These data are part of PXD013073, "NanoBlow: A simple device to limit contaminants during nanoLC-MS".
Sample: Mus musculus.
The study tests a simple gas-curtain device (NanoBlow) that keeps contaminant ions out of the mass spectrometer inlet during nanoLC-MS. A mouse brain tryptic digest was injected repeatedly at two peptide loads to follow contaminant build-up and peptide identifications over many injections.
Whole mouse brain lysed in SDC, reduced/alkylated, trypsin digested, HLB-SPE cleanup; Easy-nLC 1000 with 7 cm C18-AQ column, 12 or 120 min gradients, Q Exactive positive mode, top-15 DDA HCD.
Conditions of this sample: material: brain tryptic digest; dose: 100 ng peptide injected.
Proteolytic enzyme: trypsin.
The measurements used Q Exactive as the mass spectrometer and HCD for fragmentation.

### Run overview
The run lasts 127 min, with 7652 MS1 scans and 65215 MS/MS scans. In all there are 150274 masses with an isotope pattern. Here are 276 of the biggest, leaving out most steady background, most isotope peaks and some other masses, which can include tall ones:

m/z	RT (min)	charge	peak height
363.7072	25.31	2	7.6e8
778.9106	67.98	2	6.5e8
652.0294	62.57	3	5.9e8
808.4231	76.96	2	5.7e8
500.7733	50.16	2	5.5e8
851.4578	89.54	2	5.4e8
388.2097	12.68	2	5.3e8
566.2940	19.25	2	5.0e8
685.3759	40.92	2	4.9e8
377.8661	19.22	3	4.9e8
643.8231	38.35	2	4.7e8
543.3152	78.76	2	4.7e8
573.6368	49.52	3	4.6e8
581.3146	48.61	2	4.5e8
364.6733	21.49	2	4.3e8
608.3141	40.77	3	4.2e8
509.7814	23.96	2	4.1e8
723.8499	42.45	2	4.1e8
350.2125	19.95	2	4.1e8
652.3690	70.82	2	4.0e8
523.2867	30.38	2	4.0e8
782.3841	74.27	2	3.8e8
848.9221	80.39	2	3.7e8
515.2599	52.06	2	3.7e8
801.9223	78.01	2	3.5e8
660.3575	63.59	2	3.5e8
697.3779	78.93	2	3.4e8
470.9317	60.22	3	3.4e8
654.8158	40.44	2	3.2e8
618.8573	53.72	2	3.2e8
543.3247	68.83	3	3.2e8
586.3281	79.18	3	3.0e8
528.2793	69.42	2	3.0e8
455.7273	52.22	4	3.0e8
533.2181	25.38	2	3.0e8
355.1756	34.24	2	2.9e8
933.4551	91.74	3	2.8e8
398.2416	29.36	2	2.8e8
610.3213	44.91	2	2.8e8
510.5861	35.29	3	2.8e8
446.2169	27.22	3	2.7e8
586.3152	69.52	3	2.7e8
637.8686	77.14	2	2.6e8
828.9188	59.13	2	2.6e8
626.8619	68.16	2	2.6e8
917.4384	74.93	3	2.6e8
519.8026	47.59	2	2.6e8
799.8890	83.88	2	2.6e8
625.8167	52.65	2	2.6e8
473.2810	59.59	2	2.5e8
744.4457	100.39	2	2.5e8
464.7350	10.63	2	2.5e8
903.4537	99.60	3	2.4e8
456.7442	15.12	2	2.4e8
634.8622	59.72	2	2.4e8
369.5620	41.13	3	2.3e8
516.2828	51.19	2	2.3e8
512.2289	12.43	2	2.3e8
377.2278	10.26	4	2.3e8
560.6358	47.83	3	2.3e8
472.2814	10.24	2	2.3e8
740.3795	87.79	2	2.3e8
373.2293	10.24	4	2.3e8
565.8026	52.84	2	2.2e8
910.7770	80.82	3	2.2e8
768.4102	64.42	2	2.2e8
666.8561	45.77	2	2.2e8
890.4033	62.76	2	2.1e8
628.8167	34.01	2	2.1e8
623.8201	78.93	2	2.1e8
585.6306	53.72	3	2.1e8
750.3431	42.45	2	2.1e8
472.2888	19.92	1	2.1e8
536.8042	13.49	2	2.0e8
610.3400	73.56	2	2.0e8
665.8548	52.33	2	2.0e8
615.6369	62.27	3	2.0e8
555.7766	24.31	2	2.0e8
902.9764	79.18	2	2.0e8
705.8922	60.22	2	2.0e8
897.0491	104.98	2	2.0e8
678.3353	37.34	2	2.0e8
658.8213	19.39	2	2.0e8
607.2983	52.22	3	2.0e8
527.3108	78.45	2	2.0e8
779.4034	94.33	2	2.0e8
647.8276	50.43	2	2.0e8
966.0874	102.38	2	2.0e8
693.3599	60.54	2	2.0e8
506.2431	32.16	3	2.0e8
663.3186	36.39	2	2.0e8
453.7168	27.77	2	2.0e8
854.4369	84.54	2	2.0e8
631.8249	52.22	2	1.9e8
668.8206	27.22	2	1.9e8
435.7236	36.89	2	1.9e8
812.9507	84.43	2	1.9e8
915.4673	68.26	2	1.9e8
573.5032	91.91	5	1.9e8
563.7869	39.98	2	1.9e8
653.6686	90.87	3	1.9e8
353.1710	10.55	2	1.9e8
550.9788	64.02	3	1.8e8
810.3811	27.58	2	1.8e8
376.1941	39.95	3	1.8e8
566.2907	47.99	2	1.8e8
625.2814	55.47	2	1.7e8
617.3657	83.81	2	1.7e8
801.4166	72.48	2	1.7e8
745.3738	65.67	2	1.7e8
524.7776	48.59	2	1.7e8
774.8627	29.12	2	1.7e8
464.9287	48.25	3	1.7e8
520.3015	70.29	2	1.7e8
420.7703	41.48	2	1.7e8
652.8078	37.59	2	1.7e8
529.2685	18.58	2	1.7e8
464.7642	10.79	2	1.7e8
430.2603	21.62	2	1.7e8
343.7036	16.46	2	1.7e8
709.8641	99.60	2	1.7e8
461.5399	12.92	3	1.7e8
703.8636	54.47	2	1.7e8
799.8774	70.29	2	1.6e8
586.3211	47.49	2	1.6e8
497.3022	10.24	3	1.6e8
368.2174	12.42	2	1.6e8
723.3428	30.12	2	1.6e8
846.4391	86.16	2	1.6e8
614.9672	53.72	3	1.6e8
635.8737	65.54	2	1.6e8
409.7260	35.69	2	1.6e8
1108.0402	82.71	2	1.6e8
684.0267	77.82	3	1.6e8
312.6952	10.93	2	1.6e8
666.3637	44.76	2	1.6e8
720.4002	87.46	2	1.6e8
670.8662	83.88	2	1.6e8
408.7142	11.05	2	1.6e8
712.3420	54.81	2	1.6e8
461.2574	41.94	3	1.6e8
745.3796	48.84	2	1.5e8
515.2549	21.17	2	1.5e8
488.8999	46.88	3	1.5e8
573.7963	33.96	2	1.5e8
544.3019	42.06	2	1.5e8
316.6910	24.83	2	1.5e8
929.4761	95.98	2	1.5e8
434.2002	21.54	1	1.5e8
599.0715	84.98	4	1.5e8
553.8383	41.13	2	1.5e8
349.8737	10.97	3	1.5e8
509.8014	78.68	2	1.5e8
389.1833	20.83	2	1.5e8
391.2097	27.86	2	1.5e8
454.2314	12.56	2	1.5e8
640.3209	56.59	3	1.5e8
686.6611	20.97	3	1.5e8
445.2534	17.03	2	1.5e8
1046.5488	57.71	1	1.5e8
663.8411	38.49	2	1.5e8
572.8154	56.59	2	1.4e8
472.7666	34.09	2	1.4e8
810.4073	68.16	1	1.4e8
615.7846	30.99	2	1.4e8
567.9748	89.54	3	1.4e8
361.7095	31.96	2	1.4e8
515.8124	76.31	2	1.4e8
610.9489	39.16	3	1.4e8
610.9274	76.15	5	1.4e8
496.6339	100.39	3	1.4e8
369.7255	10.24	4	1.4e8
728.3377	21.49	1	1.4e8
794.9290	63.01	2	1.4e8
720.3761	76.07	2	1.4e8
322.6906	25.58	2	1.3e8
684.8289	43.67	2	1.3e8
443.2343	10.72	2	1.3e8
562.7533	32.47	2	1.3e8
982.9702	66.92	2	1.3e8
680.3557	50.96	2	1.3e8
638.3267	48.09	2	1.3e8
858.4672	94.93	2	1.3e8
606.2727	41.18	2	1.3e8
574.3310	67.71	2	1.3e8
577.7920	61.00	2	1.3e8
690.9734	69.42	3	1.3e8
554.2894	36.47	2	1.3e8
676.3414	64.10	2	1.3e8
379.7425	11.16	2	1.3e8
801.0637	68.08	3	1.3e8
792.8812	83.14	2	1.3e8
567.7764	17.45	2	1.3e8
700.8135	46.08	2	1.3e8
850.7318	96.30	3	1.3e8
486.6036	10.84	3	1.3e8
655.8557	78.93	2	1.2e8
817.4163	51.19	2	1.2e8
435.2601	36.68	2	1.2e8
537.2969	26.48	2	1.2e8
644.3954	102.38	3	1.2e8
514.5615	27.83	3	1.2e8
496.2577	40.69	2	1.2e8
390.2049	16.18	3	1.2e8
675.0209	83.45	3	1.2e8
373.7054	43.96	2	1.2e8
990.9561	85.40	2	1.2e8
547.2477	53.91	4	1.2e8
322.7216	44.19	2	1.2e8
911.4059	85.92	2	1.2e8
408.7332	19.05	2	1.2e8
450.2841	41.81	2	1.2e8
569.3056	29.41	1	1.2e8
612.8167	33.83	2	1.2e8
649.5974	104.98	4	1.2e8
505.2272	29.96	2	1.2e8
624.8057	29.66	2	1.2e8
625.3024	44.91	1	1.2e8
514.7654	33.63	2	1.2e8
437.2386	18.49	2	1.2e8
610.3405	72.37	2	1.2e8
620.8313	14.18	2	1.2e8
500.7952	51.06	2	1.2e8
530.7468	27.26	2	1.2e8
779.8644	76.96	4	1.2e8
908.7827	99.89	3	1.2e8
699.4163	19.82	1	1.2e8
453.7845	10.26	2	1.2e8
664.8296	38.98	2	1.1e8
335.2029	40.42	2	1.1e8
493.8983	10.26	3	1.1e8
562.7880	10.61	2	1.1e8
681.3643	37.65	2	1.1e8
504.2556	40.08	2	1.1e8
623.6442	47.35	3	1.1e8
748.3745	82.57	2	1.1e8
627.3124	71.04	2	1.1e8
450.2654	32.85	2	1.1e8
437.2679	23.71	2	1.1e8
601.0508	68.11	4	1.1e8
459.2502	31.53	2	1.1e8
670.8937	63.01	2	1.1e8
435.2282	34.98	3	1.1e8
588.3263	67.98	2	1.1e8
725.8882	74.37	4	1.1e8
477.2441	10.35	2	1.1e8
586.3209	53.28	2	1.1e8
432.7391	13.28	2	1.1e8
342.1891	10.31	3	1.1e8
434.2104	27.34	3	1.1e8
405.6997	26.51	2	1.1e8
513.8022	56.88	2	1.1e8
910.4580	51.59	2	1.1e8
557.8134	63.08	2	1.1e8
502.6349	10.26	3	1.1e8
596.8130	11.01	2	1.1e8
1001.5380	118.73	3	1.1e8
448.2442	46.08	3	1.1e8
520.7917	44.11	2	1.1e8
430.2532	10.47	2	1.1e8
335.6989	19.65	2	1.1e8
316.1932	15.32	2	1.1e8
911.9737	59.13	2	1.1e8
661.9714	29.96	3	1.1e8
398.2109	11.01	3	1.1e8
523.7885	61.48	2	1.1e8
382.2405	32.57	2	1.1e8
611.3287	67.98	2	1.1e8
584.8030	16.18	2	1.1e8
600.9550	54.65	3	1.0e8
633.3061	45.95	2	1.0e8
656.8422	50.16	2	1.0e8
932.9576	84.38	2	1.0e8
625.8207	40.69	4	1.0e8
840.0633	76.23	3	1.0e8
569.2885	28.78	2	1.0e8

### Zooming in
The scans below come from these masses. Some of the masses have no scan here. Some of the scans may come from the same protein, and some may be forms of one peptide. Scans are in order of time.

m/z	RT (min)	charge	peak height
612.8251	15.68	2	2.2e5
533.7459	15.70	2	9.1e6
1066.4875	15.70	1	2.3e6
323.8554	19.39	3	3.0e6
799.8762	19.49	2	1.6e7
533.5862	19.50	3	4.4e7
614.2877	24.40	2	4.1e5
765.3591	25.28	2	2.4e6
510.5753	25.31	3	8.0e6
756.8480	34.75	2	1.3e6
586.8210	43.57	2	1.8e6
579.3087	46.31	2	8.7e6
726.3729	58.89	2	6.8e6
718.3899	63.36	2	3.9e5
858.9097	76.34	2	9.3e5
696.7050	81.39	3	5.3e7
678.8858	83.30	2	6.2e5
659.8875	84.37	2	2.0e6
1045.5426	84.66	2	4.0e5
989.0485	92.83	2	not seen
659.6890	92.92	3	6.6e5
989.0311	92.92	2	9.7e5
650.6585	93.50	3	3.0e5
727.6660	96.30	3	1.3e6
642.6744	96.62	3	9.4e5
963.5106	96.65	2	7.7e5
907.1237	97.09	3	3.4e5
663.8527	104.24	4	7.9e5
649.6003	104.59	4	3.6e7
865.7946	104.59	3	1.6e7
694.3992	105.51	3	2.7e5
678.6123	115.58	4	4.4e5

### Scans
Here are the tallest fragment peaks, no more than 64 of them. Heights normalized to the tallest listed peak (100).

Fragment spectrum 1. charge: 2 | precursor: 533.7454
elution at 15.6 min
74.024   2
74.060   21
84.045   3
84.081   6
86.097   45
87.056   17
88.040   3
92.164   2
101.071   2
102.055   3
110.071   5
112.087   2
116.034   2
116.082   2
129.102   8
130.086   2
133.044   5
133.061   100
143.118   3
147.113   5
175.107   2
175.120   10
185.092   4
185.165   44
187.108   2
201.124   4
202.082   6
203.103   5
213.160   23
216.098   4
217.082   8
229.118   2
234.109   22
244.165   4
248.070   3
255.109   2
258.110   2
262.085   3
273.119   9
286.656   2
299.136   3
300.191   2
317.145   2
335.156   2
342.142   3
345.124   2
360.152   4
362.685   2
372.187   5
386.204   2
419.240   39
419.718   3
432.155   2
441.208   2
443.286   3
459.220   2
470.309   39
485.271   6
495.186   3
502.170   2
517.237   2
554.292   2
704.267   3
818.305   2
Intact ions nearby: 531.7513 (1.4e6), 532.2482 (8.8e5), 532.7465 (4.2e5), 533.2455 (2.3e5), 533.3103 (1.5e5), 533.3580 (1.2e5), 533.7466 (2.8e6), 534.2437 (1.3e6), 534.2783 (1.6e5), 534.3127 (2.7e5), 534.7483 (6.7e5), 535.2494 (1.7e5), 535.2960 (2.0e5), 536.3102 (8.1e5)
Assigned peaks: 74.060 = Imm-T, 86.097 = Imm-L/I, 87.056 = Imm-N, 116.034 = y1-NH3, 133.044 = Imm-C(cam), 133.061 = y1, 175.107 = internal TT-CO, 185.092 = internal TT-H2O, 185.165 = a2, 187.108 = internal VS, 202.082 = internal SN, 203.103 = internal TT, 213.160 = b2, 216.098 = y2-H2O, 217.082 = y2-NH3, 234.109 = y2, 248.070 = internal SC[+57.0215], 255.109 = internal SNA-H2O, 262.085 = internal C[+57.0215]T, 273.119 = internal SNA, 300.191 = b3, 317.145 = y3-H2O, 335.156 = y3, 360.152 = internal SNAS, 372.187 = internal VSNA, 485.271 = b5, 495.186 = y4, 554.292 = b6-H2O
Interpretation: IVSNASC[+57.0215]TTN [very high]

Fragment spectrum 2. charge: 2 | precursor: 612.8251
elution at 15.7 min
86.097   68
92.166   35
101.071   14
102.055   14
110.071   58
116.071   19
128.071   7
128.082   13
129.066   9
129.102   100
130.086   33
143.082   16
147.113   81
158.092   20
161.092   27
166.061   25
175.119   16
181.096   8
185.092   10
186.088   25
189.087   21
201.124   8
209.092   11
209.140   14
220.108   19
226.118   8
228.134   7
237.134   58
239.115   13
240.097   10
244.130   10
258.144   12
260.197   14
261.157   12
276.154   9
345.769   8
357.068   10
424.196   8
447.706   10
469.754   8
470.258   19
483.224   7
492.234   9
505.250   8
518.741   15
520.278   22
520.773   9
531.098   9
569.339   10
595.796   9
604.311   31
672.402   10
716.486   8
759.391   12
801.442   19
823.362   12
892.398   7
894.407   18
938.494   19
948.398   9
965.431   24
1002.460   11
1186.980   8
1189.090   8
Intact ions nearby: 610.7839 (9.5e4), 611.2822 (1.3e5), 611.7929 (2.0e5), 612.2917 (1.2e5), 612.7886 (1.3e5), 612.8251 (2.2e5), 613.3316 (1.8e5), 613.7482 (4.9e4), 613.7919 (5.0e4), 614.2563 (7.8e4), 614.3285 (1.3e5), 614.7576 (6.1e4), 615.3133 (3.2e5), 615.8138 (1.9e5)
Assigned peaks: 86.097 = Imm-L/I, 101.071 = Imm-Q, 102.055 = Imm-E, 110.071 = Imm-H, 129.102 = y1-H2O, 130.086 = y1-NH3, 143.082 = internal AA, 147.113 = y1, 158.092 = a2, 186.088 = b2, 239.115 = internal TH, 260.197 = y2, 424.196 = b4, 447.706 = b9 2+, 469.754 = y9 2+, 483.224 = b10 2+, 520.278 = y10 2+, 604.311 = parent-NH3 2+, 672.402 = y7, 801.442 = y8, 823.362 = b8, 894.407 = b9, 938.494 = y9, 965.431 = b10
Interpretation: NATHEQAAAALK [very high]

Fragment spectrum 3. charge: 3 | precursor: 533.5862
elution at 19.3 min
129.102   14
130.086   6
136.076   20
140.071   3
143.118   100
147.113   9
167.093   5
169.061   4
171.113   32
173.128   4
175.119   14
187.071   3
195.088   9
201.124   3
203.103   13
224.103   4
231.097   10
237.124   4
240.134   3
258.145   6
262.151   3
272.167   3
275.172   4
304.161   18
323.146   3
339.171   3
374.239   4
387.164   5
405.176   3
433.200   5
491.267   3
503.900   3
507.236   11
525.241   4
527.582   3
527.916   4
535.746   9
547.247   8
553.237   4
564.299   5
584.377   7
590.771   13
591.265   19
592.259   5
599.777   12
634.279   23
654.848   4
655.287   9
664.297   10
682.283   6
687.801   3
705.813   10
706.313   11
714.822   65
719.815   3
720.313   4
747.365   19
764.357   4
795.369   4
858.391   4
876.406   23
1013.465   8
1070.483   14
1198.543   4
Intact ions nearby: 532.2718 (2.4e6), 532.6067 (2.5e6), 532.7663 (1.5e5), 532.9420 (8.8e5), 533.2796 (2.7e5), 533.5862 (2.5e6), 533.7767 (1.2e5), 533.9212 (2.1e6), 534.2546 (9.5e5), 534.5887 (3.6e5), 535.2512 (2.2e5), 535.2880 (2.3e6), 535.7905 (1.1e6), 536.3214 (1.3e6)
Assigned peaks: 143.118 = a2, 167.093 = internal GH-CO, 171.113 = b2, 173.128 = internal VT-CO, 175.119 = y1, 195.088 = internal GH, 201.124 = internal VT, 203.103 = internal TE-CO, 231.097 = internal TE, 304.161 = y2, 323.146 = internal QGH, 433.200 = y3, 507.236 = y8 2+, 527.582 = parent-H2O 3+, 527.916 = parent-H2O 3+ isotope, 535.746 = y9 2+, 547.247 = y4, 590.771 = y10-H2O 2+, 591.265 = y10-NH3 2+, 599.777 = y10 2+, 634.279 = y5, 655.287 = y11-H2O 2+, 664.297 = y11 2+, 705.813 = y12-H2O 2+, 706.313 = b7-NH3, 714.822 = y12 2+, 747.365 = y6, 764.357 = y13 2+, 858.391 = y7-H2O, 876.406 = y7, 1013.465 = y8, 1070.483 = y9, 1198.543 = y10
Interpretation: AVTEQGHELSNEER [very high]

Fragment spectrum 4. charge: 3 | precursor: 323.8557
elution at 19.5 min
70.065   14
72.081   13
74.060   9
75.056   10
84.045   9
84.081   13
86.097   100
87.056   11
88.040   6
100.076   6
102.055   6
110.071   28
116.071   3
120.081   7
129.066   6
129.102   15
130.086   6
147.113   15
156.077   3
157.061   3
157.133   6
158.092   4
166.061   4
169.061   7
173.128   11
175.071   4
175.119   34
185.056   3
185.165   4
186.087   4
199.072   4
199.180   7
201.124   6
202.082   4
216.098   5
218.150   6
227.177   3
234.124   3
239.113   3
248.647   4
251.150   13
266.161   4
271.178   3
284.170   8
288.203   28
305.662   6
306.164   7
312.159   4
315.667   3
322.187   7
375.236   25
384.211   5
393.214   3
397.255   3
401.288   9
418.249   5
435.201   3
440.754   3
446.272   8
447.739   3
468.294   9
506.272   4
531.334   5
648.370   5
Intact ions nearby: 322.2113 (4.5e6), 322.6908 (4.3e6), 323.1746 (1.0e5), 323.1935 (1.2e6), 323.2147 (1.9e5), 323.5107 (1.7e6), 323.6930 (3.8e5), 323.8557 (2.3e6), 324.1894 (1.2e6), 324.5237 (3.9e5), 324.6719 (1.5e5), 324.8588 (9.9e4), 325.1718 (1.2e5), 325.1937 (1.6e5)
Assigned peaks: 74.060 = Imm-T, 86.097 = Imm-L/I, 110.071 = Imm-H, 157.133 = a2, 158.092 = y1-NH3, 173.128 = internal SL-CO, 175.119 = y1, 201.124 = internal SL, 239.113 = internal HT, 251.150 = internal LH, 271.178 = y2-NH3, 288.203 = y2, 322.187 = b3, 375.236 = y3, 384.211 = y7-H2O 2+, 393.214 = y7 2+, 440.754 = y8-H2O 2+, 446.272 = y4, 506.272 = b5-H2O, 648.370 = y6
Interpretation: ALHTTASLR [very high]

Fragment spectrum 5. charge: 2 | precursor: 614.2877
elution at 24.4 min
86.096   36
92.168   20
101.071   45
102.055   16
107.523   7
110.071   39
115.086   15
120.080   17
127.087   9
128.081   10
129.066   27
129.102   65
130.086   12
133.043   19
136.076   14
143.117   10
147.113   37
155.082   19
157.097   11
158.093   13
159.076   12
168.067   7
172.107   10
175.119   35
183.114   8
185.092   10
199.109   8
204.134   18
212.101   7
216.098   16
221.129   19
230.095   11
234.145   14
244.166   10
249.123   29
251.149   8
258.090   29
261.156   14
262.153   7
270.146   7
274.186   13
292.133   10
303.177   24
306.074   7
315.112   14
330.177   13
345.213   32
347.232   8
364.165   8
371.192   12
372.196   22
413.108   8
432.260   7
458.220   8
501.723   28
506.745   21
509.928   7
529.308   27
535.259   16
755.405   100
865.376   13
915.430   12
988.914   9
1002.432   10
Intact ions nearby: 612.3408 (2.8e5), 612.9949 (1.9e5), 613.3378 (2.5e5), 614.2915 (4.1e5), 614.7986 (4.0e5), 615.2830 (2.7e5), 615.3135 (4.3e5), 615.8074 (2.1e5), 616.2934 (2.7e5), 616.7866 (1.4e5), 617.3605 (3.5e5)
Assigned peaks: 102.055 = Imm-E, 133.043 = Imm-C(cam), 158.093 = y1-NH3, 159.076 = b2, 175.119 = y1, 212.101 = internal GGP, 216.098 = b3, 262.153 = y2, 315.112 = internal GPC[+57.0215], 432.260 = y4, 458.220 = y8 2+, 506.745 = y9 2+, 529.308 = y5, 535.259 = y10 2+, 755.405 = y7, 915.430 = y8
Interpretation: TGGPC[+57.0215]PEPVASR [high]

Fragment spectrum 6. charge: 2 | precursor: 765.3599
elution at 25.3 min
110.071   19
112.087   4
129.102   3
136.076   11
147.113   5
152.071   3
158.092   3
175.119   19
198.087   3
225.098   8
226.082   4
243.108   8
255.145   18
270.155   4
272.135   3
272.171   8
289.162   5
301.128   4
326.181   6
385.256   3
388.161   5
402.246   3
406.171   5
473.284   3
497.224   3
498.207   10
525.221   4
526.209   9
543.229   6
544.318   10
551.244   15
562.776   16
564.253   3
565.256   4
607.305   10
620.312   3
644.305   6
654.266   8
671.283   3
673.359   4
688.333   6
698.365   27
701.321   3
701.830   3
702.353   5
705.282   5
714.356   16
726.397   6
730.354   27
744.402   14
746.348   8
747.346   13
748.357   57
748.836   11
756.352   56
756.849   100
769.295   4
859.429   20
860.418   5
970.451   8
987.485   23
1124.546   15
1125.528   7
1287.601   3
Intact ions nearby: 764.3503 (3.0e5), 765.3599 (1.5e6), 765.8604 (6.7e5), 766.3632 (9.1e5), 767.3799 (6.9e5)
Assigned peaks: 110.071 = Imm-H, 112.087 = Imm-R-NH3, 136.076 = Imm-Y, 158.092 = y1-NH3, 175.119 = y1, 225.098 = b2-H2O, 226.082 = b2-NH3, 243.108 = b2, 272.135 = y2-NH3, 289.162 = y2, 301.128 = internal YH, 388.161 = b3-H2O, 402.246 = y3, 406.171 = b3, 473.284 = y4, 525.221 = b4-H2O, 526.209 = b4-NH3, 543.229 = b4, 544.318 = y5, 562.776 = y10 2+, 644.305 = y11 2+, 654.266 = b5-NH3, 671.283 = b5, 673.359 = y6, 701.321 = y12 2+, 726.397 = y7-H2O, 744.402 = y7, 756.352 = parent-H2O 2+, 756.849 = parent-NH3 2+, 769.295 = b6-NH3, 859.429 = y8, 970.451 = y9-NH3, 987.485 = y9, 1124.546 = y10, 1287.601 = y11
Interpretation: QNYHQDAEAAINR [very high]

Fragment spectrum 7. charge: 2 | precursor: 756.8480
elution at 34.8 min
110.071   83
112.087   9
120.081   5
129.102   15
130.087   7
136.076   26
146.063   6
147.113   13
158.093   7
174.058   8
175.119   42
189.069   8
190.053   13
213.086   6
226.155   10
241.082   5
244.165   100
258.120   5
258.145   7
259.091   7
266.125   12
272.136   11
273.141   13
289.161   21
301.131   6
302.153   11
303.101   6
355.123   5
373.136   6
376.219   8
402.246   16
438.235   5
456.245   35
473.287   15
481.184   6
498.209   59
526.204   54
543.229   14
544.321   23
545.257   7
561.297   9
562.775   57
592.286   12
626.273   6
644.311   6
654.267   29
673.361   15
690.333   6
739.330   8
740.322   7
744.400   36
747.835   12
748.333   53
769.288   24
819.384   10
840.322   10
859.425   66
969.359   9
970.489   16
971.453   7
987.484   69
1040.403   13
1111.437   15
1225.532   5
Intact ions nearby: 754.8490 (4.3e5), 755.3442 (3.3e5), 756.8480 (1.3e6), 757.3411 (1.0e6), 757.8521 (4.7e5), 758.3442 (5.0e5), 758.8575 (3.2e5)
Against scan 6, this peptide measures about 17.02 Da lighter. The peaks in common include scan 6's y4, y5, y6, y7, y8, y9, y10 2+ and y11 2+. Moved by the same mass: scan 6's b4 to 526.204, b5 to 654.267.
Assigned peaks: 110.071 = Imm-H, 112.087 = Imm-R-NH3, 136.076 = Imm-Y, 158.093 = y1-NH3, 175.119 = y1, 266.125 = internal HQ, 272.136 = y2-NH3, 289.161 = y2, 301.131 = internal YH, 402.246 = y3, 473.287 = y4, 498.209 = a4, 526.204 = b4, 543.229 = internal NYHQ, 544.321 = y5, 562.775 = y10 2+, 644.311 = y11 2+, 654.267 = b5, 673.361 = y6, 744.400 = y7, 747.835 = parent-H2O 2+, 748.333 = parent-NH3 2+, 769.288 = b6, 840.322 = b7, 859.425 = y8, 969.359 = b8, 987.484 = y9, 1040.403 = b9, 1111.437 = b10
Interpretation: [-17.0265]-QNYHQDAEAAINR [very high]

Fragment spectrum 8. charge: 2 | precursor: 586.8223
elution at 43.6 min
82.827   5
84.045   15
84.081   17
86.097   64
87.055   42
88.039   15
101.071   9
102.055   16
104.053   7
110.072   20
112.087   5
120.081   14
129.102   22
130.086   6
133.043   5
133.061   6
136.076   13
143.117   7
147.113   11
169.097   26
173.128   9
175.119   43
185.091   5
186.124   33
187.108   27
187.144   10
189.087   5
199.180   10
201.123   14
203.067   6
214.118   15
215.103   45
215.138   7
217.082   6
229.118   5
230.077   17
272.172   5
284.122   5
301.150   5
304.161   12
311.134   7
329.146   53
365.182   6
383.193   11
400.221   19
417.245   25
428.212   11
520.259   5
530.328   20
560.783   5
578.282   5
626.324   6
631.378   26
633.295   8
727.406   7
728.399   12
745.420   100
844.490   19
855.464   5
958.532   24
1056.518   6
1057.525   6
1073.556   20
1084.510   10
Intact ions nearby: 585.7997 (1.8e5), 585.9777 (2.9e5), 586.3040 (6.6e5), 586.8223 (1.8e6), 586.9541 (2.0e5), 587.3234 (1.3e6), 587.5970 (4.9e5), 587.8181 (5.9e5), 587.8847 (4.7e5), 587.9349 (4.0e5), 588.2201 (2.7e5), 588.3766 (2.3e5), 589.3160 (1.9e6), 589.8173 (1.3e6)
Assigned peaks: 84.045 = Imm-E-H2O, 86.097 = Imm-L/I, 87.055 = Imm-N, 88.039 = Imm-D, 102.055 = Imm-E, 112.087 = Imm-R-NH3, 175.119 = y1, 186.124 = internal NV-CO, 187.108 = a2, 187.144 = internal TI-CO, 214.118 = internal NV, 215.103 = b2, 215.138 = internal TI, 230.077 = internal DN, 301.150 = a3, 304.161 = y2, 311.134 = b3-H2O, 329.146 = b3, 400.221 = y3-NH3, 417.245 = y3, 428.212 = b4, 530.328 = y4, 631.378 = y5, 727.406 = y6-H2O, 728.399 = y6-NH3, 745.420 = y6, 844.490 = y7, 958.532 = y8, 1073.556 = y9
Interpretation: VDNVNTIIER [very high]

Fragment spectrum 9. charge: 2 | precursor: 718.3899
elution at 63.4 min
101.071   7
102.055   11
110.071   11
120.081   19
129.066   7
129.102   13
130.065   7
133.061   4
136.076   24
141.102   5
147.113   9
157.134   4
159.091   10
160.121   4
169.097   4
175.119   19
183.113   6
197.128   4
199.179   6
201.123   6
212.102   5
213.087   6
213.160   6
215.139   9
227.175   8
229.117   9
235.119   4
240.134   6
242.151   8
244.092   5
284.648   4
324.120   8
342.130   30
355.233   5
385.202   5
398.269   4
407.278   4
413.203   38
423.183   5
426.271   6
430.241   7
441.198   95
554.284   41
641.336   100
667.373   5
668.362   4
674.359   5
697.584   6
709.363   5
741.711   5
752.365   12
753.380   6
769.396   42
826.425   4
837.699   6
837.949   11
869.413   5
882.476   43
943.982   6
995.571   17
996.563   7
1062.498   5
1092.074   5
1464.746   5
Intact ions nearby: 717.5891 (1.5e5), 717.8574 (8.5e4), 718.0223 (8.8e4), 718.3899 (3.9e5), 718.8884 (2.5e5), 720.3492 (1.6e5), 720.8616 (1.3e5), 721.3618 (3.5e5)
Assigned peaks: 101.071 = Imm-Q, 102.055 = Imm-E, 175.119 = y1, 199.179 = internal LL-CO, 201.123 = internal EV-CO, 212.102 = internal PN, 213.087 = b2, 213.160 = internal VL, 227.175 = internal LL, 229.117 = internal EV, 242.151 = internal LQ, 324.120 = b3-H2O, 342.130 = b3, 355.233 = internal LLQ, 385.202 = y7 2+, 413.203 = a4, 423.183 = b4-H2O, 430.241 = y4, 441.198 = b4, 554.284 = b5, 641.336 = y6, 667.373 = b6, 752.365 = y7-NH3, 769.396 = y7, 882.476 = y8, 995.571 = y9
Interpretation: [-17.0265]-QTEVLLQPNPSAR [high]

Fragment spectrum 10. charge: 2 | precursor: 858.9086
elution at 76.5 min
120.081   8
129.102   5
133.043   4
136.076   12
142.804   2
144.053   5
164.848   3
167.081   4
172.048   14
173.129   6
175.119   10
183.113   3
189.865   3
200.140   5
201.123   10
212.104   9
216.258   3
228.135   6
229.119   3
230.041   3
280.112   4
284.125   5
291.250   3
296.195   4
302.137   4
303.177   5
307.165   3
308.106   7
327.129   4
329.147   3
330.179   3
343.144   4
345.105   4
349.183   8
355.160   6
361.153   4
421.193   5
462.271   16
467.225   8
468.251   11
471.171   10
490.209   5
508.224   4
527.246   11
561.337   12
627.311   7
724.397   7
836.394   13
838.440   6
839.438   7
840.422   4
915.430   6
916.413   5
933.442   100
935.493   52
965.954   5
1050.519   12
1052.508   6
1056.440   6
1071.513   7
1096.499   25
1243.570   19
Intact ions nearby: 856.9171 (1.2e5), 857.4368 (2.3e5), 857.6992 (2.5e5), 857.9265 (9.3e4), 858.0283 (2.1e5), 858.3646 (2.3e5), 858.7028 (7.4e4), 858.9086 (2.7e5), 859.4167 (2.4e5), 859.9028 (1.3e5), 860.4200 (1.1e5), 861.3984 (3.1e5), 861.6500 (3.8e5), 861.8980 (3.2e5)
Assigned peaks: 120.081 = Imm-F, 133.043 = Imm-C(cam), 136.076 = Imm-Y, 173.129 = a2, 175.119 = y1, 183.113 = b2-H2O, 201.123 = b2, 280.112 = internal C[+57.0215]F-CO, 296.195 = b3-H2O, 303.177 = y2, 308.106 = internal C[+57.0215]F, 343.144 = internal SLC[+57.0215]-H2O, 361.153 = internal SLC[+57.0215], 421.193 = internal LC[+57.0215]F, 467.225 = y8 2+, 471.171 = internal C[+57.0215]FY, 508.224 = internal SLC[+57.0215]F, 836.394 = y7, 915.430 = y8-H2O, 916.413 = y8-NH3, 933.442 = y8, 1096.499 = y9, 1243.570 = y10
Interpretation: LSLC[+57.0215]FYPPGYSEQR [very high]

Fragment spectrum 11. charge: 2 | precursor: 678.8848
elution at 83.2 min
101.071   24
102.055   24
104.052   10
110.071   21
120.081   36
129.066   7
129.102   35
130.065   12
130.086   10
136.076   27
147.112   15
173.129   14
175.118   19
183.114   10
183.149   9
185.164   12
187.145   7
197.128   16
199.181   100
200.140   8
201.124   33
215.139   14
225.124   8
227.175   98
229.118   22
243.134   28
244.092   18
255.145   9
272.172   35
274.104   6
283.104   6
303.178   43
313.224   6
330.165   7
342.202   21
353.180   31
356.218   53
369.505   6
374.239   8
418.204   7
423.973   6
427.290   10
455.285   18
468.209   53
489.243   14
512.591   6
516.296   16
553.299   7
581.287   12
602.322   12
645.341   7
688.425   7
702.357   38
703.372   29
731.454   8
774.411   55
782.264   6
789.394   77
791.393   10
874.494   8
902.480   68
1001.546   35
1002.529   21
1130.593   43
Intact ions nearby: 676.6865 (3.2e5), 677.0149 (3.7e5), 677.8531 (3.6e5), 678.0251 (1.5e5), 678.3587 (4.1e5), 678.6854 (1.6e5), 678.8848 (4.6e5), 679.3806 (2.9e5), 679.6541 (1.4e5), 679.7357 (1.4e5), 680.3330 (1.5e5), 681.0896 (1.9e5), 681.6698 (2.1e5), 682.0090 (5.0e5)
Assigned peaks: 102.055 = Imm-E, 104.052 = Imm-M, 173.129 = internal LS-CO, 175.118 = y1, 183.114 = internal LS-H2O, 199.181 = a2, 201.124 = internal LS, 215.139 = internal LE-CO, 225.124 = internal LE-H2O, 227.175 = b2, 229.118 = internal EV, 243.134 = internal LE, 255.145 = y2-NH3, 272.172 = y2, 274.104 = internal SGE, 342.202 = internal LEV, 356.218 = b3, 427.290 = a4, 455.285 = b4, 516.296 = y4, 645.341 = y5, 702.357 = y6, 789.394 = y7, 902.480 = y8, 1001.546 = y9, 1130.593 = y10
Interpretation: LLEVLSGEMLPR [very high]

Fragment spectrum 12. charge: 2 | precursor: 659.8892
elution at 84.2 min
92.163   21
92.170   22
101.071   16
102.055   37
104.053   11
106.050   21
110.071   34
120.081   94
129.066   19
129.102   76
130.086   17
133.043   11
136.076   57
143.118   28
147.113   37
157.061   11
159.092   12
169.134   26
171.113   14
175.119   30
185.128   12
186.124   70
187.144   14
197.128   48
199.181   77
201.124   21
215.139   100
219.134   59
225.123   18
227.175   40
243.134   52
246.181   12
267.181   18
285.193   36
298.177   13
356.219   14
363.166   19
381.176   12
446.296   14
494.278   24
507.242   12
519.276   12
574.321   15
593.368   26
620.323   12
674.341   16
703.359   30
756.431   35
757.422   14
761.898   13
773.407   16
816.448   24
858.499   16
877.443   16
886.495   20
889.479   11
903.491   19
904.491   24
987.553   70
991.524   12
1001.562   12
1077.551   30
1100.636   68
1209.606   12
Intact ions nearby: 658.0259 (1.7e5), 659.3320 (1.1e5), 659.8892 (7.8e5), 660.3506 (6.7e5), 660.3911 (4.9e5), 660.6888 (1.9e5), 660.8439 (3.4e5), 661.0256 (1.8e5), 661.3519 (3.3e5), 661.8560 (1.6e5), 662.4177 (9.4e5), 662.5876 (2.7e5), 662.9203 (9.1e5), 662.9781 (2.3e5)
Assigned peaks: 102.055 = Imm-E, 106.050 = y1, 136.076 = Imm-Y, 186.124 = b2, 201.124 = y2-H2O, 219.134 = y2, 267.181 = b3-H2O, 285.193 = b3, 298.177 = internal PVT, 356.219 = internal LEL, 494.278 = b9 2+, 507.242 = internal TYLE, 574.321 = internal PVTYL, 987.553 = b9, 1100.636 = b10
Interpretation: GKVPVTYLELLS [very high]

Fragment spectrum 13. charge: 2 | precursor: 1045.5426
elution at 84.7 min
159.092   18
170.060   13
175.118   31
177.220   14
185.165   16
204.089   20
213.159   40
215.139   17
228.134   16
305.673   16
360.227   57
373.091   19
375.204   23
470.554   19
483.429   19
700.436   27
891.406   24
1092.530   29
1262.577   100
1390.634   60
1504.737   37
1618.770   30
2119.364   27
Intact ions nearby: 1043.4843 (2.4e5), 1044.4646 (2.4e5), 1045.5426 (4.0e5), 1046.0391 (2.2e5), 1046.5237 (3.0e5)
Assigned peaks: 175.118 = y1, 185.165 = a2, 213.159 = b2, 228.134 = internal LN, 360.227 = b3, 375.204 = internal FLN, 700.436 = b6, 1262.577 = y11, 1390.634 = y12
Interpretation: LVFLNLQGNSLC[+57.0215]QEEGIR [high]

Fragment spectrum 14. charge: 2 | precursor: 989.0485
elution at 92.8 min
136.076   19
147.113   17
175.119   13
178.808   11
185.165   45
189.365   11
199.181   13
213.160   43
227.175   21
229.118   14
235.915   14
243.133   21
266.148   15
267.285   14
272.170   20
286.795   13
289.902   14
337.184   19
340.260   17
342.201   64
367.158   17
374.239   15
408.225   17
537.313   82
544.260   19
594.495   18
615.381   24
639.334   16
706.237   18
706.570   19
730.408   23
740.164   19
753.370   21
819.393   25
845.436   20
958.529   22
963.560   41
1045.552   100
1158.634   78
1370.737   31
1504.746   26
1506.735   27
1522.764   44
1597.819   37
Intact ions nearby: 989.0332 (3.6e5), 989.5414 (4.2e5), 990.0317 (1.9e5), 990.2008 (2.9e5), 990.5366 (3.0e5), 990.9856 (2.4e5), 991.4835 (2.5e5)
Assigned peaks: 136.076 = Imm-Y, 147.113 = y1, 185.165 = a2, 213.160 = b2, 229.118 = internal LD, 243.133 = internal IE, 342.201 = b3, 374.239 = y3, 615.381 = y5, 639.334 = b6-NH3, 730.408 = y6, 753.370 = y13-NH3 2+, 845.436 = y7, 1045.552 = y9, 1158.634 = y10, 1522.764 = y13
Interpretation: VIELSNYISLDDLQQVK [high]

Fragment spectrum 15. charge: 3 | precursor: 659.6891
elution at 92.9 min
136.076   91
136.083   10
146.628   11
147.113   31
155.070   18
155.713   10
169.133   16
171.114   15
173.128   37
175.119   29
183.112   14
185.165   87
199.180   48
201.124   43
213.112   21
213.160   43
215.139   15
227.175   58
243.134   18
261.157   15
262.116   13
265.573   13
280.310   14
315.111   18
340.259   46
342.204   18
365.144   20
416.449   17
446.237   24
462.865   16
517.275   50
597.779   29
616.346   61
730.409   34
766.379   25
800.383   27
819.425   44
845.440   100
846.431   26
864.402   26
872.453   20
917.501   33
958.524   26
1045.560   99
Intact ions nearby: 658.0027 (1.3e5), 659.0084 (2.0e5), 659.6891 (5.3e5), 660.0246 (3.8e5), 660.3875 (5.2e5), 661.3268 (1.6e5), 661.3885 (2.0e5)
Same neutral mass as scan 14, in a different charge state and at about the same time. Recurring here: that scan's b2, b3, y1, y6, y7 and y9.
Assigned peaks: 136.076 = Imm-Y, 147.113 = y1, 173.128 = internal LS-CO, 183.112 = internal LS-H2O, 185.165 = a2, 201.124 = internal LS, 213.160 = b2, 215.139 = internal IE-CO, 243.134 = internal IE, 342.204 = b3, 365.144 = internal SNY, 730.409 = y6, 819.425 = b7, 845.440 = y7, 958.524 = y8, 1045.560 = y9
Interpretation: VIELSNYISLDDLQQVK [very high]

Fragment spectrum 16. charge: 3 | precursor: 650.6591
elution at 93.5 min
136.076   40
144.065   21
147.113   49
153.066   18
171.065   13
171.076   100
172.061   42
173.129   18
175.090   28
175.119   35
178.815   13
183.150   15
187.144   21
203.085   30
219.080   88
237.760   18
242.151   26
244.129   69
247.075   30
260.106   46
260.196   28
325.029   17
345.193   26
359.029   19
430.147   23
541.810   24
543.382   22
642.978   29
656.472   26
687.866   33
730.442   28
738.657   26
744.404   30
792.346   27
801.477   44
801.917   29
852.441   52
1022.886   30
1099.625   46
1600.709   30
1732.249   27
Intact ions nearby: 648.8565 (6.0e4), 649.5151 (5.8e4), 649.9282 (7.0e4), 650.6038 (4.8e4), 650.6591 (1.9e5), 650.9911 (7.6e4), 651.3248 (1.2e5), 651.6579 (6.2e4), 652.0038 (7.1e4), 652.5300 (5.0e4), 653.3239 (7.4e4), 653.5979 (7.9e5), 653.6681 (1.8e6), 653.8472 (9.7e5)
Assigned peaks: 136.076 = Imm-Y, 147.113 = y1, 187.144 = y3 2+, 219.080 = a2, 247.075 = b2, 260.196 = y2, 543.382 = y5, 656.472 = y6, 687.866 = y12 2+, 744.404 = y13 2+, 801.917 = y14 2+, 852.441 = y15 2+
Interpretation: DMTDISHSYEDLGLLLK [very high]

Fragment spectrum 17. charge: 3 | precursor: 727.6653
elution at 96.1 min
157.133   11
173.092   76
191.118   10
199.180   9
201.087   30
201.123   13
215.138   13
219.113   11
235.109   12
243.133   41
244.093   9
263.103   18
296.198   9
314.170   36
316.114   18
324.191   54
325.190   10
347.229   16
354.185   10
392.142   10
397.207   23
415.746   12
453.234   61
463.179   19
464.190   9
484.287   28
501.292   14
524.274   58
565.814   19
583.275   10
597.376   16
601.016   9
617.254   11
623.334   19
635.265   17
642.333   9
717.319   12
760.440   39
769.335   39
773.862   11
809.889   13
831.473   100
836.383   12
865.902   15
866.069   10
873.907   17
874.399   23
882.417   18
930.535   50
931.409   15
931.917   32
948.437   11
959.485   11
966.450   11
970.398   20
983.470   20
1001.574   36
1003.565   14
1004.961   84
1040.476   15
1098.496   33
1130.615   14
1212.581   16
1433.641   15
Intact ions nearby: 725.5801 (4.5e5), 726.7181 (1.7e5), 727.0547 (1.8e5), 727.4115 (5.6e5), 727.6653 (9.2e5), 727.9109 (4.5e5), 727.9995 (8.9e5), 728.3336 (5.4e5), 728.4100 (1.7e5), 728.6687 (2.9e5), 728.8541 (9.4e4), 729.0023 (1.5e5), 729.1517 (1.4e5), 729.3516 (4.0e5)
Assigned peaks: 173.092 = b2, 314.170 = internal EAI, 316.114 = internal DEA, 392.142 = internal FDE, 397.207 = y3, 463.179 = internal AFDE, 617.254 = b6-H2O, 635.265 = b6, 717.319 = y12 2+, 769.335 = y6, 773.862 = y13 2+, 873.907 = y15 2+, 882.417 = y7, 931.409 = y16 2+, 931.917 = y16 2+ isotope, 966.450 = y8-NH3, 970.398 = b9, 983.470 = y8, 1004.961 = y17 2+, 1040.476 = y18 2+, 1098.496 = y9, 1433.641 = y12
Interpretation: TAFDEAIAELDTLNEESYK with a sodium ion in place of a proton (+21.982 Da) (unlocalised) [high]

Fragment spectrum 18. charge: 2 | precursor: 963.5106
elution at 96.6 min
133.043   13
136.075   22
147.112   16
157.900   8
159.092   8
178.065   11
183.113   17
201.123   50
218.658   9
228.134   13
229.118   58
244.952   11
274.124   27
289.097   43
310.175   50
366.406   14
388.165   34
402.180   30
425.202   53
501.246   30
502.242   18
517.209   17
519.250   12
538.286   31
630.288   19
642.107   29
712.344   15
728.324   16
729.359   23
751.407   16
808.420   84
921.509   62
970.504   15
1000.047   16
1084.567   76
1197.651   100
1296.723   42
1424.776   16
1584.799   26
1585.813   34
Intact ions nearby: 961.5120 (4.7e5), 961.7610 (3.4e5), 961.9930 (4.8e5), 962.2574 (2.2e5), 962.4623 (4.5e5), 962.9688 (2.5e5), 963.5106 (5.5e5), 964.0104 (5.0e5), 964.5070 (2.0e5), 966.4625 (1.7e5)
Assigned peaks: 133.043 = Imm-C(cam), 136.075 = Imm-Y, 147.112 = y1, 201.123 = a2, 228.134 = internal QV, 229.118 = b2, 274.124 = internal IC[+57.0215], 289.097 = internal C[+57.0215]Q, 310.175 = y2, 388.165 = internal C[+57.0215]QV, 402.180 = internal IC[+57.0215]Q, 425.202 = y3, 501.246 = internal VIC[+57.0215]Q, 538.286 = y4, 630.288 = b5, 729.359 = b6, 808.420 = y7, 921.509 = y8, 1084.567 = y9, 1197.651 = y10, 1296.723 = y11, 1424.776 = y12, 1584.799 = y13, 1585.813 = y13 isotope
Interpretation: EVIC[+57.0215]QVLYLGNVIDYK [very high]

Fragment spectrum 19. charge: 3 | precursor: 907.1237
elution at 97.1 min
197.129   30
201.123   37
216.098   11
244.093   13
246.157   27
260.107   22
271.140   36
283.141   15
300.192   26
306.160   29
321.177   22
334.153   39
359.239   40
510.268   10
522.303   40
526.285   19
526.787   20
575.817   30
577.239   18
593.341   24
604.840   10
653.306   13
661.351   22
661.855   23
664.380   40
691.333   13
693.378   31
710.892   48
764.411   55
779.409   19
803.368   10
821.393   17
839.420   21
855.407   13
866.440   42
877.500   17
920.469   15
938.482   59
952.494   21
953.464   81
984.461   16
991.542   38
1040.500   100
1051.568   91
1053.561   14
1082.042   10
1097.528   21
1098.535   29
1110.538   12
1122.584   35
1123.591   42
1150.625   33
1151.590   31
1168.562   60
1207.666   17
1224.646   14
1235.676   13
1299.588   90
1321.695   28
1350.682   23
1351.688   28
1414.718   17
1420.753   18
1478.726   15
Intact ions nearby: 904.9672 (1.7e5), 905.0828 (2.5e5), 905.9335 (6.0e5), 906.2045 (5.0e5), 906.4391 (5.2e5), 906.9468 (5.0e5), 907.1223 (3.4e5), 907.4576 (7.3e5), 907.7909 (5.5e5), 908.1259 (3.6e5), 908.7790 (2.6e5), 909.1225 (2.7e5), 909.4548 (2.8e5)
Assigned peaks: 197.129 = b2, 216.098 = internal QS, 246.157 = y2, 260.107 = internal MQ, 271.140 = internal VGN, 300.192 = internal SVI, 359.239 = y3, 522.303 = y4, 593.341 = y5, 664.380 = y6, 691.333 = y13-NH3 2+, 779.409 = y7, 821.393 = b8-H2O, 839.420 = b8, 866.440 = y8, 920.469 = b9-H2O, 938.482 = b9, 953.464 = y9, 1040.500 = y10, 1051.568 = b10, 1098.535 = y21 2+, 1150.625 = b11, 1168.562 = y11, 1207.666 = b12, 1299.588 = y12, 1321.695 = b13, 1420.753 = b14
Interpretation: VPPETIDSVIVGNVMQSSSDAAYLAR [very high]

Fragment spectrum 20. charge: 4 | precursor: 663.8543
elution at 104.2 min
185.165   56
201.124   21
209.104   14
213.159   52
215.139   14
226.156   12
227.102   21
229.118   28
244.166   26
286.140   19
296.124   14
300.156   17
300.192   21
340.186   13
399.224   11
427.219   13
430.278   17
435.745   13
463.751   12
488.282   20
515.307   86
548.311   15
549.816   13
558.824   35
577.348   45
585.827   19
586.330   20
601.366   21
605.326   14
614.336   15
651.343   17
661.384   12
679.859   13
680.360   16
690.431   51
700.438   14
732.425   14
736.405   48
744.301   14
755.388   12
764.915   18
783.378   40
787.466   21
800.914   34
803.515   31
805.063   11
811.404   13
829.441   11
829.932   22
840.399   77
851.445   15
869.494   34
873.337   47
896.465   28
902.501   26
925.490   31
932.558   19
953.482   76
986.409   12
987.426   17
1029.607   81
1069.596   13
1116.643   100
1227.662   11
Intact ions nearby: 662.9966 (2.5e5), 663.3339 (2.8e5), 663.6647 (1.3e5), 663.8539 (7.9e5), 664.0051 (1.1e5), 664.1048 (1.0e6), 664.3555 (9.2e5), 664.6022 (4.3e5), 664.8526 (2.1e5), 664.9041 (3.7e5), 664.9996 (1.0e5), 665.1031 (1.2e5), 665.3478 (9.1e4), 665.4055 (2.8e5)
Assigned peaks: 185.165 = a2, 213.159 = b2, 286.140 = internal VEG, 300.156 = internal EGL, 399.224 = internal GIVE, 548.311 = y5, 585.827 = y11 2+, 586.330 = y11 2+ isotope, 651.343 = y12 2+, 661.384 = y6, 732.425 = y7, 736.405 = y14 2+, 755.388 = a6, 783.378 = b6, 800.914 = y15 2+, 840.399 = b7, 869.494 = y8, 925.490 = a8, 953.482 = b8, 1069.596 = y10
Interpretation: VIH[+57.0215]DNFGIVEGLMTTVHAITATQK [low]; [+57.0215]-VIHDNFGIVEGLMTTVHAITATQK [very low]

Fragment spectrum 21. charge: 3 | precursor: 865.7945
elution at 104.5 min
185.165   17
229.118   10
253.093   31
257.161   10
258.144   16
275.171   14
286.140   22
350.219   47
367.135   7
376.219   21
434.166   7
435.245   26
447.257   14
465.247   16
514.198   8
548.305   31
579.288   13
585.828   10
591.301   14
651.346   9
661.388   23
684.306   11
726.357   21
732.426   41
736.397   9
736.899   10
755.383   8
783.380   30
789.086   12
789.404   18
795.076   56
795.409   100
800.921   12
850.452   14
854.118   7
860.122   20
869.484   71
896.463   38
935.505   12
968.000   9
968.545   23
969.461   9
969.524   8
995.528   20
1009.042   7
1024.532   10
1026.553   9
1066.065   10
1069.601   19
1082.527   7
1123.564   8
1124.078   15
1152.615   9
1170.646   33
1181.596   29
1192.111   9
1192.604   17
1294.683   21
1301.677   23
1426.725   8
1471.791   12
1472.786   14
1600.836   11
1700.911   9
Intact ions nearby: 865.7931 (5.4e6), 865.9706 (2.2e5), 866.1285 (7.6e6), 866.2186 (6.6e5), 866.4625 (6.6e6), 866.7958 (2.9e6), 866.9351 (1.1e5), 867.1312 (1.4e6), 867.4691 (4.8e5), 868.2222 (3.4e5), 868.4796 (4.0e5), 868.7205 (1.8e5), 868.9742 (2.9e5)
Assigned peaks: 185.165 = a2, 229.118 = internal VE, 253.093 = internal HD, 257.161 = y2-H2O, 258.144 = y2-NH3, 275.171 = y2, 286.140 = internal VEG, 350.219 = b3, 367.135 = internal HDN, 376.219 = y3, 434.166 = internal DNFG, 435.245 = y8 2+, 447.257 = y4, 465.247 = b4, 548.305 = y5, 579.288 = b5, 585.828 = y11 2+, 591.301 = b11 2+, 651.346 = y12 2+, 661.388 = y6, 726.357 = b6, 732.426 = y7, 736.397 = y14 2+, 736.899 = y14 2+ isotope, 755.383 = b14-NH3 2+, 783.380 = b7, 795.076 = y22 3+, 795.409 = y22 3+ isotope, 800.921 = y15 2+, 850.452 = y16 2+, 860.122 = parent-NH3 3+, 869.484 = y8, 896.463 = b8, 935.505 = y18 2+, 968.000 = b18 2+, 968.545 = y9, 995.528 = b9, 1009.042 = y19 2+, 1024.532 = b19 2+, 1066.065 = y20 2+, 1069.601 = y10, 1170.646 = y11, 1181.596 = b11, 1192.111 = y22 2+, 1192.604 = y22 2+ isotope, 1294.683 = b12, 1301.677 = y12, 1471.791 = y14, 1472.786 = y14 isotope, 1600.836 = y15
Interpretation: VIHDNFGIVEGLMTTVHAITATQK [very high]

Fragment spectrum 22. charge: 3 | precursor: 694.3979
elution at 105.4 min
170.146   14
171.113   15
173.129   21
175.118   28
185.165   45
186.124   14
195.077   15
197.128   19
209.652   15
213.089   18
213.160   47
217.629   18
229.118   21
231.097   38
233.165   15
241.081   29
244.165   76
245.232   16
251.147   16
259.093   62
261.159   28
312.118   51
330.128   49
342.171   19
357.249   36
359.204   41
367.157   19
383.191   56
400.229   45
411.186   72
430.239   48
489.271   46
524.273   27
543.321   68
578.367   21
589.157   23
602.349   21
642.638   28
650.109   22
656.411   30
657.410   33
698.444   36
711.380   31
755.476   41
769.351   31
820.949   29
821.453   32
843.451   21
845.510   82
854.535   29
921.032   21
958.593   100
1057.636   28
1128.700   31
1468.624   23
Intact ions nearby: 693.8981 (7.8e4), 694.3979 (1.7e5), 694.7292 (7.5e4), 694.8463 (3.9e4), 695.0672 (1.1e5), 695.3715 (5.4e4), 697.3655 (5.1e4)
Assigned peaks: 175.118 = y1, 185.165 = a2, 213.160 = b2, 342.171 = y3-NH3, 359.204 = y3, 430.239 = y4, 543.321 = y5, 656.411 = y6, 755.476 = y7, 820.949 = y16 2+, 821.453 = b8, 854.535 = y8
Interpretation: IVVEPPDAASFTVVLLAPSR [very high]

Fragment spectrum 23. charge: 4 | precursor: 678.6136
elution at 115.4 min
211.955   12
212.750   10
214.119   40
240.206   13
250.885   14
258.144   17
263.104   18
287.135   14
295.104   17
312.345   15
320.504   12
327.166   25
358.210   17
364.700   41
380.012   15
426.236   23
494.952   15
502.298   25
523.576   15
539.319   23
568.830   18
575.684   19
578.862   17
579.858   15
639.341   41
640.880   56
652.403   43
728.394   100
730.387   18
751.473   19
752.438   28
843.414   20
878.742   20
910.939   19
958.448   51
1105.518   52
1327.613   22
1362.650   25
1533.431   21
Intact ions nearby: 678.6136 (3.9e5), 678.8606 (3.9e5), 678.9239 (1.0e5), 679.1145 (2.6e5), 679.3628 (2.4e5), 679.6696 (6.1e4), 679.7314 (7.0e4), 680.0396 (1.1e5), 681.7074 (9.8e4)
Assigned peaks: 214.119 = b3, 258.144 = y2-NH3, 263.104 = internal FD, 287.135 = internal TAN, 327.166 = internal APGT, 364.700 = y6 2+, 426.236 = internal PGTAV, 502.298 = y4, 539.319 = internal PGTAVL, 639.341 = b8, 728.394 = y6, 752.438 = b9, 843.414 = y7, 958.448 = y8, 1105.518 = y9, 1362.650 = y12
Interpretation: AAAPGTAVLLVTANVGSLFDDPENLQK [high]

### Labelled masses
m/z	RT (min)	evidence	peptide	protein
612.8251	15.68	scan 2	NATHEQAAAALK	Dlg3
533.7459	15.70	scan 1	IVSNASC[+57.0215]TTN	Gapdh (or a close relative)
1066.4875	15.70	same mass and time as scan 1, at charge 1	IVSNASC[+57.0215]TTN	Gapdh (or a close relative)
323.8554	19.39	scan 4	ALHTTASLR	Cd200
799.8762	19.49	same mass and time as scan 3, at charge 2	AVTEQGHELSNEER	Ywhab
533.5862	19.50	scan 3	AVTEQGHELSNEER	Ywhab
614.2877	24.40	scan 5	TGGPC[+57.0215]PEPVASR	Tacc1
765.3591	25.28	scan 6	QNYHQDAEAAINR	Fth1
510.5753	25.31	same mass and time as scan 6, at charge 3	QNYHQDAEAAINR	Fth1
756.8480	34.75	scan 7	[-17.0265]-QNYHQDAEAAINR	Fth1
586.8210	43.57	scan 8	VDNVNTIIER	a variant or close relative of Sptb
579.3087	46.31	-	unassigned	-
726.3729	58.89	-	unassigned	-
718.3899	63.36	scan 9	[-17.0265]-QTEVLLQPNPSAR	Sh3glb2
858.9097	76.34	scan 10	LSLC[+57.0215]FYPPGYSEQR	Gnl1
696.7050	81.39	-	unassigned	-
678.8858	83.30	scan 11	LLEVLSGEMLPR	Sptb
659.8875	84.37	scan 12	GKVPVTYLELLS	Sh3glb2
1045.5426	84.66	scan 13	LVFLNLQGNSLC[+57.0215]QEEGIR	Rabggta
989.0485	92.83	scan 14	VIELSNYISLDDLQQVK	Enpp6
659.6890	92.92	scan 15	VIELSNYISLDDLQQVK	Enpp6
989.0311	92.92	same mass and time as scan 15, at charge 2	VIELSNYISLDDLQQVK	Enpp6
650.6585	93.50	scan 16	DMTDISHSYEDLGLLLK	Dst
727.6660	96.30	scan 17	TAFDEAIAELDTLNEESYK, carrying a sodium ion in place of a proton (+21.982 Da) at an undetermined site	Ywhab
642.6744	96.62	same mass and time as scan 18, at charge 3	EVIC[+57.0215]QVLYLGNVIDYK	Cd200
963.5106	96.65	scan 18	EVIC[+57.0215]QVLYLGNVIDYK	Cd200
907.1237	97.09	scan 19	VPPETIDSVIVGNVMQSSSDAAYLAR	Acaa2
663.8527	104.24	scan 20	VIH[+57.0215]DNFGIVEGLMTTVHAITATQK (uncertain)	Gapdh, if the peptide is right
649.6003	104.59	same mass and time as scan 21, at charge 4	VIHDNFGIVEGLMTTVHAITATQK	Gapdh
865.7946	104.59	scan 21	VIHDNFGIVEGLMTTVHAITATQK	Gapdh
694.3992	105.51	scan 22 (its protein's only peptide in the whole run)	IVVEPPDAASFTVVLLAPSR	Rasgrf2 (rests on one peptide)
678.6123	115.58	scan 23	AAAPGTAVLLVTANVGSLFDDPENLQK	Inpp5a

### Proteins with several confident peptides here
- Scans 1 and 21: 2 peptides of Glyceraldehyde-3-phosphate dehydrogenase (Gapdh, P16858). These scans cover residues 144-153 and 161-184 of its 333 residues. 1 of the peptides could also come from a close relative. Scan 20 may belong here too.
- Scans 3 and 17: 2 peptides of 14-3-3 protein beta/alpha (Ywhab, Q9CQV8). These scans cover residues 30-43 and 196-214 of its 246 residues.
- Scans 4 and 18: 2 peptides of OX-2 membrane glycoprotein (Cd200, O54901). These scans cover residues 42-50 and 211-226 of its 278 residues.
- Scans 8 and 11: 2 peptides of Spectrin beta chain, erythrocytic (Sptb, P15508) or of its close relatives.
- Scans 9 and 12: 2 peptides of Endophilin-B2 (Sh3glb2, Q8R3V5). These scans cover residues 59-71 and 389-400 of its 400 residues.